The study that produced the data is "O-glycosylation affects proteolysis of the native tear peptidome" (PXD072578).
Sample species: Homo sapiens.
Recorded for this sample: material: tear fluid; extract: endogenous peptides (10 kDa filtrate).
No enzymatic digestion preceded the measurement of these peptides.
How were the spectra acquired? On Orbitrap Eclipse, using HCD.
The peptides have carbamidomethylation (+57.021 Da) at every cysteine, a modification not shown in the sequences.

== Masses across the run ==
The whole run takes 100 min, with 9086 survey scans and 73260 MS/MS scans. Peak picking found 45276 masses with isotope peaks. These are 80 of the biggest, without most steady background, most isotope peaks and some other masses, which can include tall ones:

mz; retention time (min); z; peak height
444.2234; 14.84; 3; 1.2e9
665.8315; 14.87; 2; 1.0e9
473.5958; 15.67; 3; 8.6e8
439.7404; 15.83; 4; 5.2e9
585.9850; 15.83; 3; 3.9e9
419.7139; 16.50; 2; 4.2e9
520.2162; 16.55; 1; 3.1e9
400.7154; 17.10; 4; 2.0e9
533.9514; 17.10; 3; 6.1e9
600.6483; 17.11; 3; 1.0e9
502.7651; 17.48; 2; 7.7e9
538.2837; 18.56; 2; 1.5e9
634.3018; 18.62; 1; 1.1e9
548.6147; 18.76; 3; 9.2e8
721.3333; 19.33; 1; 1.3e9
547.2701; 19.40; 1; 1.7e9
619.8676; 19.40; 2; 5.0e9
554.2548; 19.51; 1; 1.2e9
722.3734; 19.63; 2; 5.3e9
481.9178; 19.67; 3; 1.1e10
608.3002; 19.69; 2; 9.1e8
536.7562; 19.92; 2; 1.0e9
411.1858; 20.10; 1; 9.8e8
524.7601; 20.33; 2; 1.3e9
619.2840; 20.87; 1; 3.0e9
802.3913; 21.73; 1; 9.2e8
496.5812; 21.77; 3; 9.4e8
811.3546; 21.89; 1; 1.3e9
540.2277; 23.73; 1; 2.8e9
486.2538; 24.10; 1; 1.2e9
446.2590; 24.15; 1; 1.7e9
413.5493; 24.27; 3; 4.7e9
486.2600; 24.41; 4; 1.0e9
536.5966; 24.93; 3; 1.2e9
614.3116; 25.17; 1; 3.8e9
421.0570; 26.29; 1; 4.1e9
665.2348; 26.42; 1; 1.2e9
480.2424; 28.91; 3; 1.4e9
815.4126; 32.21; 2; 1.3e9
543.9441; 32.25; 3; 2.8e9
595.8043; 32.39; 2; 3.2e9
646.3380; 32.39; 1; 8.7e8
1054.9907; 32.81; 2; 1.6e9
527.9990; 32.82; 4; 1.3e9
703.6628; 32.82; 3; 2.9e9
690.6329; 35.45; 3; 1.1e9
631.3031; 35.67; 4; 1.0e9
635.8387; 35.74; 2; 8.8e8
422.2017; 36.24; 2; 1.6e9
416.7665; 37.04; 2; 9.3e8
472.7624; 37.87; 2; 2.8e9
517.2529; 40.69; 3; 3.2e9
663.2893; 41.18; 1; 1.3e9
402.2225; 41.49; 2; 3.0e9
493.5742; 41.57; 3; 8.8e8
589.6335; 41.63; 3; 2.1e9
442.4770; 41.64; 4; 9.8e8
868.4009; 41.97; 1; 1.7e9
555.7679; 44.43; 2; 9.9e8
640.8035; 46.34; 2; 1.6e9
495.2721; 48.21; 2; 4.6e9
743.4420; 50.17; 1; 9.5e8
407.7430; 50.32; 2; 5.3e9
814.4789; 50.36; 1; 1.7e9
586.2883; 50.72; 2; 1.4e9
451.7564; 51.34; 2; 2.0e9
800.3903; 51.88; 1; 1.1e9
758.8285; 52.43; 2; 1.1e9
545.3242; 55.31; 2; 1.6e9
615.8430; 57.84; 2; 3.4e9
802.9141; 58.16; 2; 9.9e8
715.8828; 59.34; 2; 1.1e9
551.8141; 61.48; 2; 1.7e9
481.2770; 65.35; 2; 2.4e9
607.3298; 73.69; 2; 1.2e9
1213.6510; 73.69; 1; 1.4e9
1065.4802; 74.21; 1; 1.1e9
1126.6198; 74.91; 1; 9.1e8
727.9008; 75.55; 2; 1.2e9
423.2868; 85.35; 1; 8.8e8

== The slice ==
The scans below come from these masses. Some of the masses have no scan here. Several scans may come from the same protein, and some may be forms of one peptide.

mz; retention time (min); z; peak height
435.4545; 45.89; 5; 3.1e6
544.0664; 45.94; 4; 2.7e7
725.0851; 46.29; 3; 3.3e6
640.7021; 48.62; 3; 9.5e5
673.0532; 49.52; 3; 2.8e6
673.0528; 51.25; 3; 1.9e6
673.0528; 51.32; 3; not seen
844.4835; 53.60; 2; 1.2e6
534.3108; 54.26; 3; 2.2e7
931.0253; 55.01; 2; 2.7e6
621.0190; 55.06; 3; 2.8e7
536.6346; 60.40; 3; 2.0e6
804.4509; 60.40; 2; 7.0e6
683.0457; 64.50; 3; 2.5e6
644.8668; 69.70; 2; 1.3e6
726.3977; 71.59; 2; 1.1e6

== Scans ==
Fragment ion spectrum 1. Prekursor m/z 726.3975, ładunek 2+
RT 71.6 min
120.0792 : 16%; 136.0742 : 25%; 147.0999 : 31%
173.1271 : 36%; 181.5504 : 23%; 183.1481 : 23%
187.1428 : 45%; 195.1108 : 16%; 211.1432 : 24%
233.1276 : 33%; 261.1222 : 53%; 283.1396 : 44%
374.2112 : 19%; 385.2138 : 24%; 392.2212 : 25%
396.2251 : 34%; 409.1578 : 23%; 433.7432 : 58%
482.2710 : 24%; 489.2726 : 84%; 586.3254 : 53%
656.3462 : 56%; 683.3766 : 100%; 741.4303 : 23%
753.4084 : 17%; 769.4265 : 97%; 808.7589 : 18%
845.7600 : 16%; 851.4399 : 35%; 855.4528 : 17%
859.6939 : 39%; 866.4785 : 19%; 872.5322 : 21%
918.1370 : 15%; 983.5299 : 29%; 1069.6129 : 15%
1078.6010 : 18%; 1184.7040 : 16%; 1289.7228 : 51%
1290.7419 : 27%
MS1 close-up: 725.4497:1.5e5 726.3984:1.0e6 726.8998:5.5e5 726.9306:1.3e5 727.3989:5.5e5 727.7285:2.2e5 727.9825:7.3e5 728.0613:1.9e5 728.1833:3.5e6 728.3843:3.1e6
Interpreted peaks: 392.2212 = y3 +PLY, 489.2726 = y4 +P, 586.3254 = y5 +P, 683.3766 = y6 +P, 1078.6010 = y10, 261.1222 = b2 +PY, 374.2112 = b3 +L, 656.3462 = b6 +PGQ, 769.4265 = b7 +L, 866.4785 = b8 +P, 233.1276 = a2, 741.4303 = a7, 183.1481 = internal LP-CO, 211.1432 = internal LP, 283.1396 = internal PGQ, 396.2251 = internal LPGQ, 136.0742 = imm. Y
Peptide matches:
- PYLPGQLPPPPLY: confident
Protein: Opiorphin prepropeptide (OPRPN, Q99935)

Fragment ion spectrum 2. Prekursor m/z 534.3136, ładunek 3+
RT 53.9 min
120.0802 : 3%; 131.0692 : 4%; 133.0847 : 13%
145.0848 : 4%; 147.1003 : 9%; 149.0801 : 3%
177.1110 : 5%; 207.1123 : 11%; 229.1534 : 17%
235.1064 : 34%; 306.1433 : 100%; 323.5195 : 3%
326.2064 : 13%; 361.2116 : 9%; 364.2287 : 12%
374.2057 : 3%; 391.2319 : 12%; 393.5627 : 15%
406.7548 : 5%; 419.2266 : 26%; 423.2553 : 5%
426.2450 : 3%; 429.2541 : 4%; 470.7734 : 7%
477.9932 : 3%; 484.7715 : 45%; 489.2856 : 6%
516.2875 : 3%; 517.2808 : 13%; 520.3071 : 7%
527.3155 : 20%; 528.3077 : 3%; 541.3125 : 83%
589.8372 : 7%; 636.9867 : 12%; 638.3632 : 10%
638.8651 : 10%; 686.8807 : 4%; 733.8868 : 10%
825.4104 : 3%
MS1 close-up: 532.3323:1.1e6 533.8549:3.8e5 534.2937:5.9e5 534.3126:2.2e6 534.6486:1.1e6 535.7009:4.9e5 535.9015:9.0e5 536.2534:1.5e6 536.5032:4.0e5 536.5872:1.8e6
Interpreted peaks: 229.1534 = y2 +PL, 326.2064 = y3 +P, 423.2553 = y4 +P, 520.3071 = y5 +P, 484.7715 = b8++, 541.3125 = b9++ +L, 589.8372 = b10++ +P, 638.3632 = b11++ +P, 686.8807 = b12++ +P, 528.3077 = parent-H2O+++, 374.2057 = internal PYL, 638.8651 = b11++ 13C
Peptide matches:
- RRPYLPGQLPPPPL: fairly confident
Protein: Opiorphin prepropeptide (OPRPN, Q99935)

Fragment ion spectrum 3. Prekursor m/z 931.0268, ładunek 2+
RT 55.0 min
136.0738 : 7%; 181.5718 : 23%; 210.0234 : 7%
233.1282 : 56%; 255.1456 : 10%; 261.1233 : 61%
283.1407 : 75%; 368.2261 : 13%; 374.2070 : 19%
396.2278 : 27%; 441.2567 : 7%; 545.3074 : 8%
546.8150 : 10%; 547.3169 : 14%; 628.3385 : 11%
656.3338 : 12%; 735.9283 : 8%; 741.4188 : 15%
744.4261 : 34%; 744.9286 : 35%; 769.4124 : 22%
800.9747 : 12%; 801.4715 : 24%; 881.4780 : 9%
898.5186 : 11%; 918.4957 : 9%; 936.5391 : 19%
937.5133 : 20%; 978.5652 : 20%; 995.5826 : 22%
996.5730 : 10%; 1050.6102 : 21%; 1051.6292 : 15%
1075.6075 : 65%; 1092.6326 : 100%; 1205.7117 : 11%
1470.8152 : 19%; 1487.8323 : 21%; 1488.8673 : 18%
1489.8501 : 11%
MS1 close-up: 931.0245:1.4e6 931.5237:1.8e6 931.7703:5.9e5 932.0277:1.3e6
Against scan 1, the neutral mass is about 409.26 Da heavier. Recurring here: that scan's b2, b3, b6 and b7. Shifted by that mass: that scan's y3 to 801.4715 (y6 here), y4 to 898.5186 (y7 here), y5 to 995.5826 (y8 here), y6 to 1092.6326 (y9 here), y10 to 1487.8323 (y13 here).
Interpreted peaks: 801.4715 = y6, 898.5186 = y7 +P, 995.5826 = y8 +P, 1092.6326 = y9 +P, 546.8150 = y9++, 1205.7117 = y10 +L, 1487.8323 = y13 +PGQ, 744.4261 = y13++, 800.9747 = y14++ +L, 261.1233 = b2 +PY, 374.2070 = b3 +L, 656.3338 = b6 +PGQ, 769.4124 = b7 +L, 255.1456 = y2-NH3, 978.5652 = y8-NH3, 1075.6075 = y9-NH3, 1470.8152 = y13-NH3, 735.9283 = y13-NH3++, 233.1282 = a2, 283.1407 = internal PGQ, 136.0738 = imm. Y, 547.3169 = y9++ 13C, 744.9286 = y13++ 13C
Peptide matches:
- PYLPGQLPPPPLYRPR: fairly confident
Protein: Opiorphin prepropeptide (OPRPN, Q99935)

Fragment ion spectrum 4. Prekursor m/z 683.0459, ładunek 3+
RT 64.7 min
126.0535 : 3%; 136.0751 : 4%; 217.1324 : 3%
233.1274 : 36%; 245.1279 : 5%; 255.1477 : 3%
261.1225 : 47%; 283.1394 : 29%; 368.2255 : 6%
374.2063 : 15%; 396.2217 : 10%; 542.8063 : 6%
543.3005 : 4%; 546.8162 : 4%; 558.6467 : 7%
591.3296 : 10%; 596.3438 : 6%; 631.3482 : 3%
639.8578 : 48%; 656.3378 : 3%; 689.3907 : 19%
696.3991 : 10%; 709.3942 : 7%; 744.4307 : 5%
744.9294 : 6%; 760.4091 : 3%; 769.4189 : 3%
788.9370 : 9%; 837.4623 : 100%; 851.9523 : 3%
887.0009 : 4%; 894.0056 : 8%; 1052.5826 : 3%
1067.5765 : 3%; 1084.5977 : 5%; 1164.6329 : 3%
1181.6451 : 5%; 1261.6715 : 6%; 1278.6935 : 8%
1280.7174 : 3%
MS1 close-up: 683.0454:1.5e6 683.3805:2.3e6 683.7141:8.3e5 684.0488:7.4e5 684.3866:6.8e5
Compared with scan 3, this peptide measures about 186.08 Da heavier. The peaks in common include scan 3's b2, b3, b6 and b7. Shifted by that mass, divided by the ion's charge: that scan's y7 to 1084.5977 (y8 here), y8 to 1181.6451 (y9 here), y9 to 1278.6935 (y10 here), y9++ to 639.8578 (y10++ here), y13++ to 837.4623 (y14++ here).
Interpreted peaks: 1084.5977 = y8, 542.8063 = y8++, 1181.6451 = y9 +P, 591.3296 = y9++, 1278.6935 = y10 +P, 639.8578 = y10++, 696.3991 = y11++ +L, 788.9370 = y13++ +GQ, 837.4623 = y14++ +P, 558.6467 = y14+++, 894.0056 = y15++ +L, 596.3438 = y15+++, 261.1225 = b2 +PY, 374.2063 = b3 +L, 656.3378 = b6 +PGQ, 769.4189 = b7 +L, 1067.5765 = y8-NH3, 1164.6329 = y9-NH3, 1261.6715 = y10-NH3, 631.3482 = y10-NH3++, 233.1274 = a2, 283.1394 = internal PGQ, 396.2217 = internal LPGQ, 136.0751 = imm. Y
Peptide matches:
- PYLPGQLPPPPLYRPRW: fairly confident
Protein: Opiorphin prepropeptide (OPRPN, Q99935)

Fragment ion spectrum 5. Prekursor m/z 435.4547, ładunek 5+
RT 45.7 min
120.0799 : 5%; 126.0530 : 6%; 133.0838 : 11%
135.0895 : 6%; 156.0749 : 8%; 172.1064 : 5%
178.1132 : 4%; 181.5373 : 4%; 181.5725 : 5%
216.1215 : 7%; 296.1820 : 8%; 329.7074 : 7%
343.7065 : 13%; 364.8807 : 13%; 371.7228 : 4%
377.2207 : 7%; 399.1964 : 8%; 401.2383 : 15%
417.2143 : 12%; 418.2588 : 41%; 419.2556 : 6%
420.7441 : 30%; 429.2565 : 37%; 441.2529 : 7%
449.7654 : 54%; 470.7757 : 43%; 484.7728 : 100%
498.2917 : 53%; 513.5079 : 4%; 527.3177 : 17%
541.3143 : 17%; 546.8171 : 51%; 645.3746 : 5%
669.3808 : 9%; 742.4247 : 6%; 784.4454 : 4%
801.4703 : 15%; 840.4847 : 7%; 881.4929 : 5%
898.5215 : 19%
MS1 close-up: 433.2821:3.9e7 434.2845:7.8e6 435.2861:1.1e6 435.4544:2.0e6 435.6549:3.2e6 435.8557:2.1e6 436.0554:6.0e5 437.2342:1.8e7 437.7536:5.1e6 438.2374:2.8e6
Relative to scan 3, the neutral mass is about 312.20 Da heavier. Recurring here: that scan's y6, y7 and y9++.
Interpreted peaks: 801.4703 = y6, 401.2383 = y6++, 898.5215 = y7 +P, 449.7654 = y7++, 498.2917 = y8++ +P, 546.8171 = y9++ +P, 364.8807 = y9+++, 343.7065 = b5++, 840.4847 = b7 +PG, 420.7441 = b7++, 484.7728 = b8++ +Q, 541.3143 = b9++ +L, 784.4454 = y6-NH3, 881.4929 = y7-NH3, 441.2529 = y7-NH3++, 296.1820 = b2-NH3, 669.3808 = b5-NH3
Peptide matches:
- RRPYLPGQLPPPPLYRPR: fairly confident
Protein: Opiorphin prepropeptide (OPRPN, Q99935)

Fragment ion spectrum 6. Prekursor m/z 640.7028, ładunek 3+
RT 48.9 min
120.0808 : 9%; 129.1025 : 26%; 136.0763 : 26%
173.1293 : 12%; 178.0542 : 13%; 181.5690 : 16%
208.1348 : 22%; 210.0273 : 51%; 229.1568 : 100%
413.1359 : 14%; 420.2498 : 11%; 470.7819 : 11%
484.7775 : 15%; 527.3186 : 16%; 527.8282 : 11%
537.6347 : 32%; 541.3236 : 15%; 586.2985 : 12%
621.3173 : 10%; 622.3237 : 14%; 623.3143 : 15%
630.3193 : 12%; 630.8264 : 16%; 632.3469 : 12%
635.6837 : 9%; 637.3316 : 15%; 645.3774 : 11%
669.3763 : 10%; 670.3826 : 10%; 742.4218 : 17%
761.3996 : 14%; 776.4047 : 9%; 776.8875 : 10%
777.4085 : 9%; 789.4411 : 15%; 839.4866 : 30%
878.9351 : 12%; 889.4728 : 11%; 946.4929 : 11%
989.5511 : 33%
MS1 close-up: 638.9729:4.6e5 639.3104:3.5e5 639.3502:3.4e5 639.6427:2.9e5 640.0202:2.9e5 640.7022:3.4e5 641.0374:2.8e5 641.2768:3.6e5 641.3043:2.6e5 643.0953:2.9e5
Against scan 5, this peptide measures about 253.15 Da lighter. Recurring here: scan 5's b8++ and b9++. Shifted by that mass, divided by the ion's charge: that scan's y7 to 645.3774 (y5 here), y9++ to 420.2498 (y7++ here).
Interpreted peaks: 645.3774 = y5, 742.4218 = y6 +P, 839.4866 = y7 +P, 420.2498 = y7++, 484.7775 = b8++, 541.3236 = b9++ +L, 669.3763 = b5-NH3, 136.0763 = imm. Y
Peptide matches:
- RRPYLPGQLPPPPLYR: fairly confident
Protein: Opiorphin prepropeptide (OPRPN, Q99935)

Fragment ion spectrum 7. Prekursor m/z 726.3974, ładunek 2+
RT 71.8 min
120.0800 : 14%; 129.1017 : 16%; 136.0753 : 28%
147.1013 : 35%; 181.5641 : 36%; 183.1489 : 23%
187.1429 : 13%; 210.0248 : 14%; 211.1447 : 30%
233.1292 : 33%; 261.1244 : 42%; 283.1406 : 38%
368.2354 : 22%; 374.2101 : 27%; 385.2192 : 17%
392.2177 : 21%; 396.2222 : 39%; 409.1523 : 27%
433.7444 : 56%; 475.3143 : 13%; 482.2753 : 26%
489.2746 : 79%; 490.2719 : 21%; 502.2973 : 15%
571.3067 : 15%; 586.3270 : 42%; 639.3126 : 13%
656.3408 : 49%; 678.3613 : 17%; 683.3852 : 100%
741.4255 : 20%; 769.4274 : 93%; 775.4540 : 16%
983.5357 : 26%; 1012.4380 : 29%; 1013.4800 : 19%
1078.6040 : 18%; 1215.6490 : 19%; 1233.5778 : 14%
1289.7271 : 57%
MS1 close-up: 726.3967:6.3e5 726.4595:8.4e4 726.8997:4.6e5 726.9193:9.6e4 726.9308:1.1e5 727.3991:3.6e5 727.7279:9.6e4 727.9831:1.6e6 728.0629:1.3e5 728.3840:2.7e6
The same precursor as scan 1 and at about the same time. Recurring here: that scan's b3, b6, b7, y3, y4, y5, y6 and y10.
Interpreted peaks: 392.2177 = y3 +PLY, 489.2746 = y4 +P, 586.3270 = y5 +P, 683.3852 = y6 +P, 1078.6040 = y10, 261.1244 = b2 +PY, 374.2101 = b3 +L, 656.3408 = b6 +PGQ, 769.4274 = b7 +L, 639.3126 = b6-NH3, 233.1292 = a2, 183.1489 = internal LP-CO, 211.1447 = internal LP, 283.1406 = internal PGQ, 136.0753 = imm. Y
Peptide matches:
- PYLPGQLPPPPLY: confident
Protein: Opiorphin prepropeptide (OPRPN, Q99935)

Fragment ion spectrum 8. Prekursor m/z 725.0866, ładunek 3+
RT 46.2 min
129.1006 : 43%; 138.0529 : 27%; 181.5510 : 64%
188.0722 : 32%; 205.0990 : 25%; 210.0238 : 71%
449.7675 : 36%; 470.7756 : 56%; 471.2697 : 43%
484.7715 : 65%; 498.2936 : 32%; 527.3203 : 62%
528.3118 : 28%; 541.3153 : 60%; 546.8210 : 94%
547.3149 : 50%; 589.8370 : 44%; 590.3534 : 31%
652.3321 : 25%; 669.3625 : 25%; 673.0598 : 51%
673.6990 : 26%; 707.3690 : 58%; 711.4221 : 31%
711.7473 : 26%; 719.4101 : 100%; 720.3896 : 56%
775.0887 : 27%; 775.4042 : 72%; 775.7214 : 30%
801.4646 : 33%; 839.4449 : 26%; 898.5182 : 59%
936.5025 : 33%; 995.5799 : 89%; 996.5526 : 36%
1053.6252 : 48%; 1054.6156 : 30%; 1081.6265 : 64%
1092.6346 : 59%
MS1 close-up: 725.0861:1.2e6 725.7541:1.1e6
Same neutral mass as scan 5, at another charge. The peaks in common include scan 5's b8++, b9++, y6, y7, y7++, y8++ and y9++.
Interpreted peaks: 801.4646 = y6, 898.5182 = y7 +P, 449.7675 = y7++, 995.5799 = y8 +P, 498.2936 = y8++, 1092.6346 = y9 +P, 546.8210 = y9++, 484.7715 = b8++, 1081.6265 = b9 +L, 541.3153 = b9++, 589.8370 = b10++ +P, 1053.6252 = a9, 719.4101 = parent-NH3+++
Peptide matches:
- RRPYLPGQLPPPPLYRPR: fairly confident
Protein: Opiorphin prepropeptide (OPRPN, Q99935)

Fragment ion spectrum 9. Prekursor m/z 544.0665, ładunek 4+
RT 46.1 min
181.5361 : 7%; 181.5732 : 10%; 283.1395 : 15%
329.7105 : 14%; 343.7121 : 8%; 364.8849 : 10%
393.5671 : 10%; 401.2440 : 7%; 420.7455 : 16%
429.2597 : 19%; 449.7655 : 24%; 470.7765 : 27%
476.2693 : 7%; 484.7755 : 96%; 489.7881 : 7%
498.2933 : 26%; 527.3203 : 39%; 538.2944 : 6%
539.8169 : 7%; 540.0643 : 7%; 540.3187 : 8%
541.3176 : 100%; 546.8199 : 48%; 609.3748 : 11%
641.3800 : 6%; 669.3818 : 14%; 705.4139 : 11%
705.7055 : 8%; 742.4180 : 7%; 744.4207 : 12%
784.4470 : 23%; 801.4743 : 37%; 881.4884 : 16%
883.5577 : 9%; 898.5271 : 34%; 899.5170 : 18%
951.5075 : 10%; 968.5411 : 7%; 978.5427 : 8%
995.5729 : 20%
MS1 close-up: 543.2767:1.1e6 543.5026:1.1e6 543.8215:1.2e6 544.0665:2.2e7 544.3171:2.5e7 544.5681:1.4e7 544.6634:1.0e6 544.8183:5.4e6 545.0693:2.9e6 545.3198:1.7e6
Same neutral mass as scan 5, in a different charge state and at about the same time. Recurring here: scan 5's b9++, y6, y6++, y7, y7++, y8++, y9++ and y9+++.
Interpreted peaks: 801.4743 = y6, 401.2440 = y6++, 898.5271 = y7 +P, 449.7655 = y7++, 995.5729 = y8 +P, 498.2933 = y8++, 546.8199 = y9++ +P, 364.8849 = y9+++, 744.4207 = y13++, 343.7121 = b5++, 420.7455 = b7++ +PG, 968.5411 = b8 +Q, 484.7755 = b8++, 541.3176 = b9++ +L, 393.5671 = b10+++ +P, 784.4470 = y6-NH3, 881.4884 = y7-NH3, 978.5427 = y8-NH3, 489.7881 = y8-NH3++, 669.3818 = b5-NH3, 951.5075 = b8-NH3, 476.2693 = b8-NH3++, 539.8169 = parent-NH3++++, 283.1395 = internal PGQ, 540.0643 = parent-NH3++++ 13C, 540.3187 = parent-NH3++++ 13C2
Peptide matches:
- RRPYLPGQLPPPPLYRPR: fairly confident
Protein: Opiorphin prepropeptide (OPRPN, Q99935)

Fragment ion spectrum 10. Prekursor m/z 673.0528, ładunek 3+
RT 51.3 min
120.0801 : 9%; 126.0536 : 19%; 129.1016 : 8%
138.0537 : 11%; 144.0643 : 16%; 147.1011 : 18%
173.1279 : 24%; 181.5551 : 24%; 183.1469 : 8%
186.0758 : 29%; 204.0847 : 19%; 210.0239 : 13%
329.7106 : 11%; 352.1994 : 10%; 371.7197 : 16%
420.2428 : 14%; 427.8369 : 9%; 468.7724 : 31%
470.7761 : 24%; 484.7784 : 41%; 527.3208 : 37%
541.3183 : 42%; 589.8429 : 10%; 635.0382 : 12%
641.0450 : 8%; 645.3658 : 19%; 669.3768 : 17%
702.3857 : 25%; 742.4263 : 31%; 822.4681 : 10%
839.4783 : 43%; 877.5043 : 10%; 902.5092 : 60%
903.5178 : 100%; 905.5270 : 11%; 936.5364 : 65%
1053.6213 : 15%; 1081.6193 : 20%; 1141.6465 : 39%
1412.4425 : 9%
Against scan 6, this peptide measures about 97.05 Da heavier. The peaks in common include that scan's b8++ and b9++. Moved by the same mass, divided by the ion's charge: scan 6's y5 to 742.4263 (y6 here), y6 to 839.4783 (y7 here), y7 to 936.5364 (y8 here), y7++ to 468.7724 (y8++ here).
Interpreted peaks: 645.3658 = y5, 742.4263 = y6 +P, 371.7197 = y6++, 839.4783 = y7 +P, 420.2428 = y7++, 936.5364 = y8 +P, 468.7724 = y8++, 484.7784 = b8++, 1081.6193 = b9 +L, 541.3183 = b9++, 589.8429 = b10++ +P, 669.3768 = b5-NH3, 822.4681 = b7-H2O
Peptide matches:
- RRPYLPGQLPPPPLYRP: fairly confident
Protein: Opiorphin prepropeptide (OPRPN, Q99935)

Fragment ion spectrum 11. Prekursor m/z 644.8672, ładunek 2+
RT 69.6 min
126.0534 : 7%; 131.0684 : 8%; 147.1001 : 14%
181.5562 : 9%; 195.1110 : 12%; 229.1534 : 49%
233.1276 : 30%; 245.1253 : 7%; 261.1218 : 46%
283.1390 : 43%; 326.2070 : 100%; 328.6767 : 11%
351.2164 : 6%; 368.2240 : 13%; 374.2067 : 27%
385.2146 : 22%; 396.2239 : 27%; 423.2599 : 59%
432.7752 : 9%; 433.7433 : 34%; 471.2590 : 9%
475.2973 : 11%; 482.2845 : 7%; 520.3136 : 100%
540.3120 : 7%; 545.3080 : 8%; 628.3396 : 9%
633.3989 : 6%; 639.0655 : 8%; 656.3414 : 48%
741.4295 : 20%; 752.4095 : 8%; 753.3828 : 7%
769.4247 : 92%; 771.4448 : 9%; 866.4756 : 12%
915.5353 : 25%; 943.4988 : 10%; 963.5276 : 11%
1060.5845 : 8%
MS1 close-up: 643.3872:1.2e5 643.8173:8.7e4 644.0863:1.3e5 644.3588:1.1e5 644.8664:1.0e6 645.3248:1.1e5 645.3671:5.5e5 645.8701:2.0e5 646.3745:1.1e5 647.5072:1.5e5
Compared with scan 7, the neutral mass is about 163.06 Da lighter. Recurring here: scan 7's b2, b3, b6 and b7. Moved by the same mass: scan 7's y3 to 229.1534 (y2 here), y4 to 326.2070 (y3 here), y5 to 423.2599 (y4 here), y6 to 520.3136 (y5 here), y10 to 915.5353 (y9 here).
Interpreted peaks: 229.1534 = y2 +PL, 326.2070 = y3 +P, 423.2599 = y4 +P, 520.3136 = y5 +P, 633.3989 = y6 +L, 915.5353 = y9 +PGQ, 261.1218 = b2 +PY, 374.2067 = b3 +L, 471.2590 = b4 +P, 656.3414 = b6 +GQ, 769.4247 = b7 +L, 866.4756 = b8 +P, 963.5276 = b9 +P, 1060.5845 = b10 +P, 233.1276 = a2, 741.4295 = a7, 195.1110 = internal PP, 283.1390 = internal PGQ, 396.2239 = internal LPGQ
Peptide matches:
- PYLPGQLPPPPL: confident
Protein: Opiorphin prepropeptide (OPRPN, Q99935)

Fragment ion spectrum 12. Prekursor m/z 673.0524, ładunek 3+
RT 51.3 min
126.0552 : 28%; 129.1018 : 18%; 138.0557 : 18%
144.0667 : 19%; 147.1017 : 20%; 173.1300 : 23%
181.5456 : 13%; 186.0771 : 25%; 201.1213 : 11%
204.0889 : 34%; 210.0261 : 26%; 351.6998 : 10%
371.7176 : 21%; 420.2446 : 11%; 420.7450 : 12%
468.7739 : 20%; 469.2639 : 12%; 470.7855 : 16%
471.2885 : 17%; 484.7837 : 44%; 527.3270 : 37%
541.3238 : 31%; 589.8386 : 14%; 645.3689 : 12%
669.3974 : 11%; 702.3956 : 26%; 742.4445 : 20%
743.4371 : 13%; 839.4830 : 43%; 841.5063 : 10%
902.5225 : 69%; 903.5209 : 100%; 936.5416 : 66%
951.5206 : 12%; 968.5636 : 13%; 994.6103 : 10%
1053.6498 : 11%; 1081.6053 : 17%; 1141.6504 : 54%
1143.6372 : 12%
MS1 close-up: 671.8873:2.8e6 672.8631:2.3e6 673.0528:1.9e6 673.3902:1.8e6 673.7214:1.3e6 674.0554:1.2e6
The same precursor as scan 10 and at about the same time. Recurring here: that scan's b9++, b10++, y5, y6++, y7, y7++, y8 and y8++.
Interpreted peaks: 645.3689 = y5, 371.7176 = y6++ +P, 839.4830 = y7 +P, 420.2446 = y7++, 936.5416 = y8 +P, 468.7739 = y8++, 420.7450 = b7++, 968.5636 = b8 +Q, 484.7837 = b8++, 1081.6053 = b9 +L, 541.3238 = b9++, 589.8386 = b10++ +P, 669.3974 = b5-NH3, 951.5206 = b8-NH3
Peptide matches:
- RRPYLPGQLPPPPLYRP: fairly confident
Protein: Opiorphin prepropeptide (OPRPN, Q99935)

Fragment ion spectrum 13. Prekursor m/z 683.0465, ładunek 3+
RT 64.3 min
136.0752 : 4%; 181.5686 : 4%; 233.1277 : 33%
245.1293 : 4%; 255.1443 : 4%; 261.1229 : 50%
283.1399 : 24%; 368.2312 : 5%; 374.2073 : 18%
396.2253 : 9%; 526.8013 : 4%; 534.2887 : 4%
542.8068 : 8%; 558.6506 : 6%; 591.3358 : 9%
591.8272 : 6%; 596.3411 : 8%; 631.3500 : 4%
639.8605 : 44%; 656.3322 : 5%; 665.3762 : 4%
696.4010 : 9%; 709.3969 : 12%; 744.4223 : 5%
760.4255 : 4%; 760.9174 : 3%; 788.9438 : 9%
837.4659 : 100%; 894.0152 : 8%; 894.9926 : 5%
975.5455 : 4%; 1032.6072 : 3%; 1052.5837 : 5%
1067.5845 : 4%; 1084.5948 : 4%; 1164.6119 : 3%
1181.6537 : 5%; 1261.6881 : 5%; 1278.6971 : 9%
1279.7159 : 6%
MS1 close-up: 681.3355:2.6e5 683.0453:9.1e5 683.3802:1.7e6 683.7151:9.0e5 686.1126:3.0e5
The same precursor as scan 4 and at about the same time. The peaks in common include scan 4's y9++, y10, y10++, y11++, y13++, y14++, y14+++ and y15++.
Interpreted peaks: 1084.5948 = y8, 542.8068 = y8++, 1181.6537 = y9 +P, 591.3358 = y9++, 1278.6971 = y10 +P, 639.8605 = y10++, 696.4010 = y11++ +L, 760.4255 = y12++ +Q, 788.9438 = y13++ +G, 837.4659 = y14++ +P, 558.6506 = y14+++, 894.0152 = y15++ +L, 975.5455 = y16++ +Y, 261.1229 = b2 +PY, 374.2073 = b3 +L, 656.3322 = b6 +PGQ, 596.3411 = y4-H2O, 1067.5845 = y8-NH3, 534.2887 = y8-NH3++, 1164.6119 = y9-NH3, 1261.6881 = y10-NH3, 631.3500 = y10-NH3++, 233.1277 = a2, 283.1399 = internal PGQ, 396.2253 = internal LPGQ, 136.0752 = imm. Y
Peptide matches:
- PYLPGQLPPPPLYRPRW: confident
Protein: Opiorphin prepropeptide (OPRPN, Q99935)

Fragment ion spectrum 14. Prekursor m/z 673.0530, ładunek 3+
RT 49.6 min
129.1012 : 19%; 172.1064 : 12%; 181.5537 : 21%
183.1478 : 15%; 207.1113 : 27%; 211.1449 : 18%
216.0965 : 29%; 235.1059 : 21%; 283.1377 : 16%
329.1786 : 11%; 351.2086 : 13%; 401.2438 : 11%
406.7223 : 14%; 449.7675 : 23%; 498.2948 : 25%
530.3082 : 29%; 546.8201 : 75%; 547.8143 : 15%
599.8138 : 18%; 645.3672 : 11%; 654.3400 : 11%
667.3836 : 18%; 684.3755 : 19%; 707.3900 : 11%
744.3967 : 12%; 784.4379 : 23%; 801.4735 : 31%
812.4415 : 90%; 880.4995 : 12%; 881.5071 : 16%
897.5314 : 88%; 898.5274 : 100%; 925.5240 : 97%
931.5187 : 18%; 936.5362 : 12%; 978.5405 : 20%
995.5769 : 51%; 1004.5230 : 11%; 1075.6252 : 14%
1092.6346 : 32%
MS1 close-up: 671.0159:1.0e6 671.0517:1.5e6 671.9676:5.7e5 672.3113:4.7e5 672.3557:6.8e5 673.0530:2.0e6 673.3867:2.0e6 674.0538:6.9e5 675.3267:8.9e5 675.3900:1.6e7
Against scan 3, this peptide measures about 156.10 Da heavier. The peaks in common include that scan's y6, y7, y8, y9 and y9++. Moved by the same mass: that scan's b3 to 530.3082 (b4 here), b6 to 812.4415 (b7 here), b7 to 925.5240 (b8 here).
Interpreted peaks: 801.4735 = y6, 401.2438 = y6++, 898.5274 = y7 +P, 449.7675 = y7++, 995.5769 = y8 +P, 498.2948 = y8++, 1092.6346 = y9 +P, 546.8201 = y9++, 667.3836 = y11++ +QL, 530.3082 = b4, 684.3755 = b6 +PG, 812.4415 = b7 +Q, 406.7223 = b7++, 925.5240 = b8 +L, 784.4379 = y6-NH3, 881.5071 = y7-NH3, 978.5405 = y8-NH3, 897.5314 = a8, 183.1478 = internal LP-CO, 211.1449 = internal LP, 283.1377 = internal PGQ
Peptide matches:
- RPYLPGQLPPPPLYRPR: fairly confident
Protein: Opiorphin prepropeptide (OPRPN, Q99935)

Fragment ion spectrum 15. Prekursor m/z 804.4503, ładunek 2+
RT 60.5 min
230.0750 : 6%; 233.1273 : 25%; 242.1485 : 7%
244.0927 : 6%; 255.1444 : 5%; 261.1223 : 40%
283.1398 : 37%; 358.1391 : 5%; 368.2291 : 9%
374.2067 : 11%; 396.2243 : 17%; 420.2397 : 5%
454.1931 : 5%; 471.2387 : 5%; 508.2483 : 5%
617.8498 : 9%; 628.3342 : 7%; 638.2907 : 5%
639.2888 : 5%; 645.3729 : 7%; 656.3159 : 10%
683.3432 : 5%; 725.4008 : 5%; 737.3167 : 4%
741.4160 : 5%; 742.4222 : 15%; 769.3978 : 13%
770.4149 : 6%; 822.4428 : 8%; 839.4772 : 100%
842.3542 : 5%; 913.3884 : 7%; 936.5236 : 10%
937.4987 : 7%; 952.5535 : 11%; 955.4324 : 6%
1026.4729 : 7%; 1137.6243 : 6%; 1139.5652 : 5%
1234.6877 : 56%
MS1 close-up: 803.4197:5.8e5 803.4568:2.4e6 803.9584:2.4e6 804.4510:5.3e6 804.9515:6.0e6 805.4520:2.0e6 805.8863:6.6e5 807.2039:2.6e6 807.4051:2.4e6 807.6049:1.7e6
Against scan 1, this peptide measures about 156.11 Da heavier. Recurring here: scan 1's b2 and b3. Shifted by that mass: that scan's y4 to 645.3729 (y5 here), y5 to 742.4222 (y6 here), y6 to 839.4772 (y7 here), y10 to 1234.6877 (y11 here).
Interpreted peaks: 645.3729 = y5, 742.4222 = y6 +P, 839.4772 = y7 +P, 420.2397 = y7++, 952.5535 = y8 +L, 1137.6243 = y10 +GQ, 1234.6877 = y11 +P, 617.8498 = y11++, 261.1223 = b2 +PY, 374.2067 = b3 +L, 628.3342 = y5-NH3, 725.4008 = y6-NH3, 822.4428 = y7-NH3, 233.1273 = a2, 242.1485 = internal QL, 283.1398 = internal PGQ, 396.2243 = internal LPGQ
Peptide matches:
- PYLPGQLPPPPLYR: confident
Protein: Opiorphin prepropeptide (OPRPN, Q99935)

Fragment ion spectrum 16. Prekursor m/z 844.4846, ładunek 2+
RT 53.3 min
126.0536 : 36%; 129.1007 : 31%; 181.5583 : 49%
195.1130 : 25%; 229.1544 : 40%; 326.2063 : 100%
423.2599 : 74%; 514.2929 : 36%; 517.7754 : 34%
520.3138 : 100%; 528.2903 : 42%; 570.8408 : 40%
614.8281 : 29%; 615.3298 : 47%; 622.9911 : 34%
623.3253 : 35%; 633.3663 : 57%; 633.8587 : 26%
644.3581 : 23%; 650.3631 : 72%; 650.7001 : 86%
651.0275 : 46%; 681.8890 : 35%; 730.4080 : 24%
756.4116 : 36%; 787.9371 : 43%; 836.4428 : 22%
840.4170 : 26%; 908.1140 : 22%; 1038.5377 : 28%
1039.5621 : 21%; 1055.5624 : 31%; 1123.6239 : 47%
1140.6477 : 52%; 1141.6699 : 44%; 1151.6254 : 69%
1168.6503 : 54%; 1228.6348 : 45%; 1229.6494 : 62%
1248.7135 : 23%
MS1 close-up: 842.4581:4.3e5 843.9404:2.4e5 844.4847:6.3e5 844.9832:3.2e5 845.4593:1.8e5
Relative to scan 2, this peptide measures about 87.04 Da heavier. Recurring here: scan 2's y2, y3, y4 and y5. Shifted by that mass, divided by the ion's charge: scan 2's b8++ to 528.2903 (b9++ here), b10++ to 633.3663 (b11++ here), b11++ to 681.8890 (b12++ here), b12++ to 730.4080 (b13++ here).
Interpreted peaks: 229.1544 = y2 +PL, 326.2063 = y3 +P, 423.2599 = y4 +P, 520.3138 = y5 +P, 1055.5624 = b9, 528.2903 = b9++, 1168.6503 = b10 +L, 633.3663 = b11++ +P, 681.8890 = b12++ +P, 730.4080 = b13++ +P, 756.4116 = b6-NH3, 1038.5377 = b9-NH3, 1151.6254 = b10-NH3
Peptide matches:
- SRRPYLPGQLPPPPL: fairly confident
Protein: Opiorphin prepropeptide (OPRPN, Q99935)

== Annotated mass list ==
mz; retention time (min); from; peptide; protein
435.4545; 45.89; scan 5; RRPYLPGQLPPPPLYRPR; OPRPN
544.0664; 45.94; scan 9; RRPYLPGQLPPPPLYRPR; OPRPN
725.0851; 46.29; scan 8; RRPYLPGQLPPPPLYRPR; OPRPN
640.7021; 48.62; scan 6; RRPYLPGQLPPPPLYR; OPRPN
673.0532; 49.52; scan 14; RPYLPGQLPPPPLYRPR; OPRPN
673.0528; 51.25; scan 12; RRPYLPGQLPPPPLYRP; OPRPN
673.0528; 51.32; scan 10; RRPYLPGQLPPPPLYRP; OPRPN
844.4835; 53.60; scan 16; SRRPYLPGQLPPPPL; OPRPN
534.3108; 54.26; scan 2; RRPYLPGQLPPPPL; OPRPN
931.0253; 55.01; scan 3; PYLPGQLPPPPLYRPR; OPRPN
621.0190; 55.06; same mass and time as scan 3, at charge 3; PYLPGQLPPPPLYRPR; OPRPN
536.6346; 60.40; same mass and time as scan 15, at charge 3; PYLPGQLPPPPLYR; OPRPN
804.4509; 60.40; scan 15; PYLPGQLPPPPLYR; OPRPN
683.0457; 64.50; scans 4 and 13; PYLPGQLPPPPLYRPRW; OPRPN
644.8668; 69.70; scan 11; PYLPGQLPPPPL; OPRPN
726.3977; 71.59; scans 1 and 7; PYLPGQLPPPPLY; OPRPN

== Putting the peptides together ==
- Scans 1, 2, 3, 4, 5, 6, 7, 8, 9, 10, 11, 12, 13, 14, 15 and 16: 11 peptides of Opiorphin prepropeptide (OPRPN, Q99935). These scans cover residues 25-44 of its 248 residues.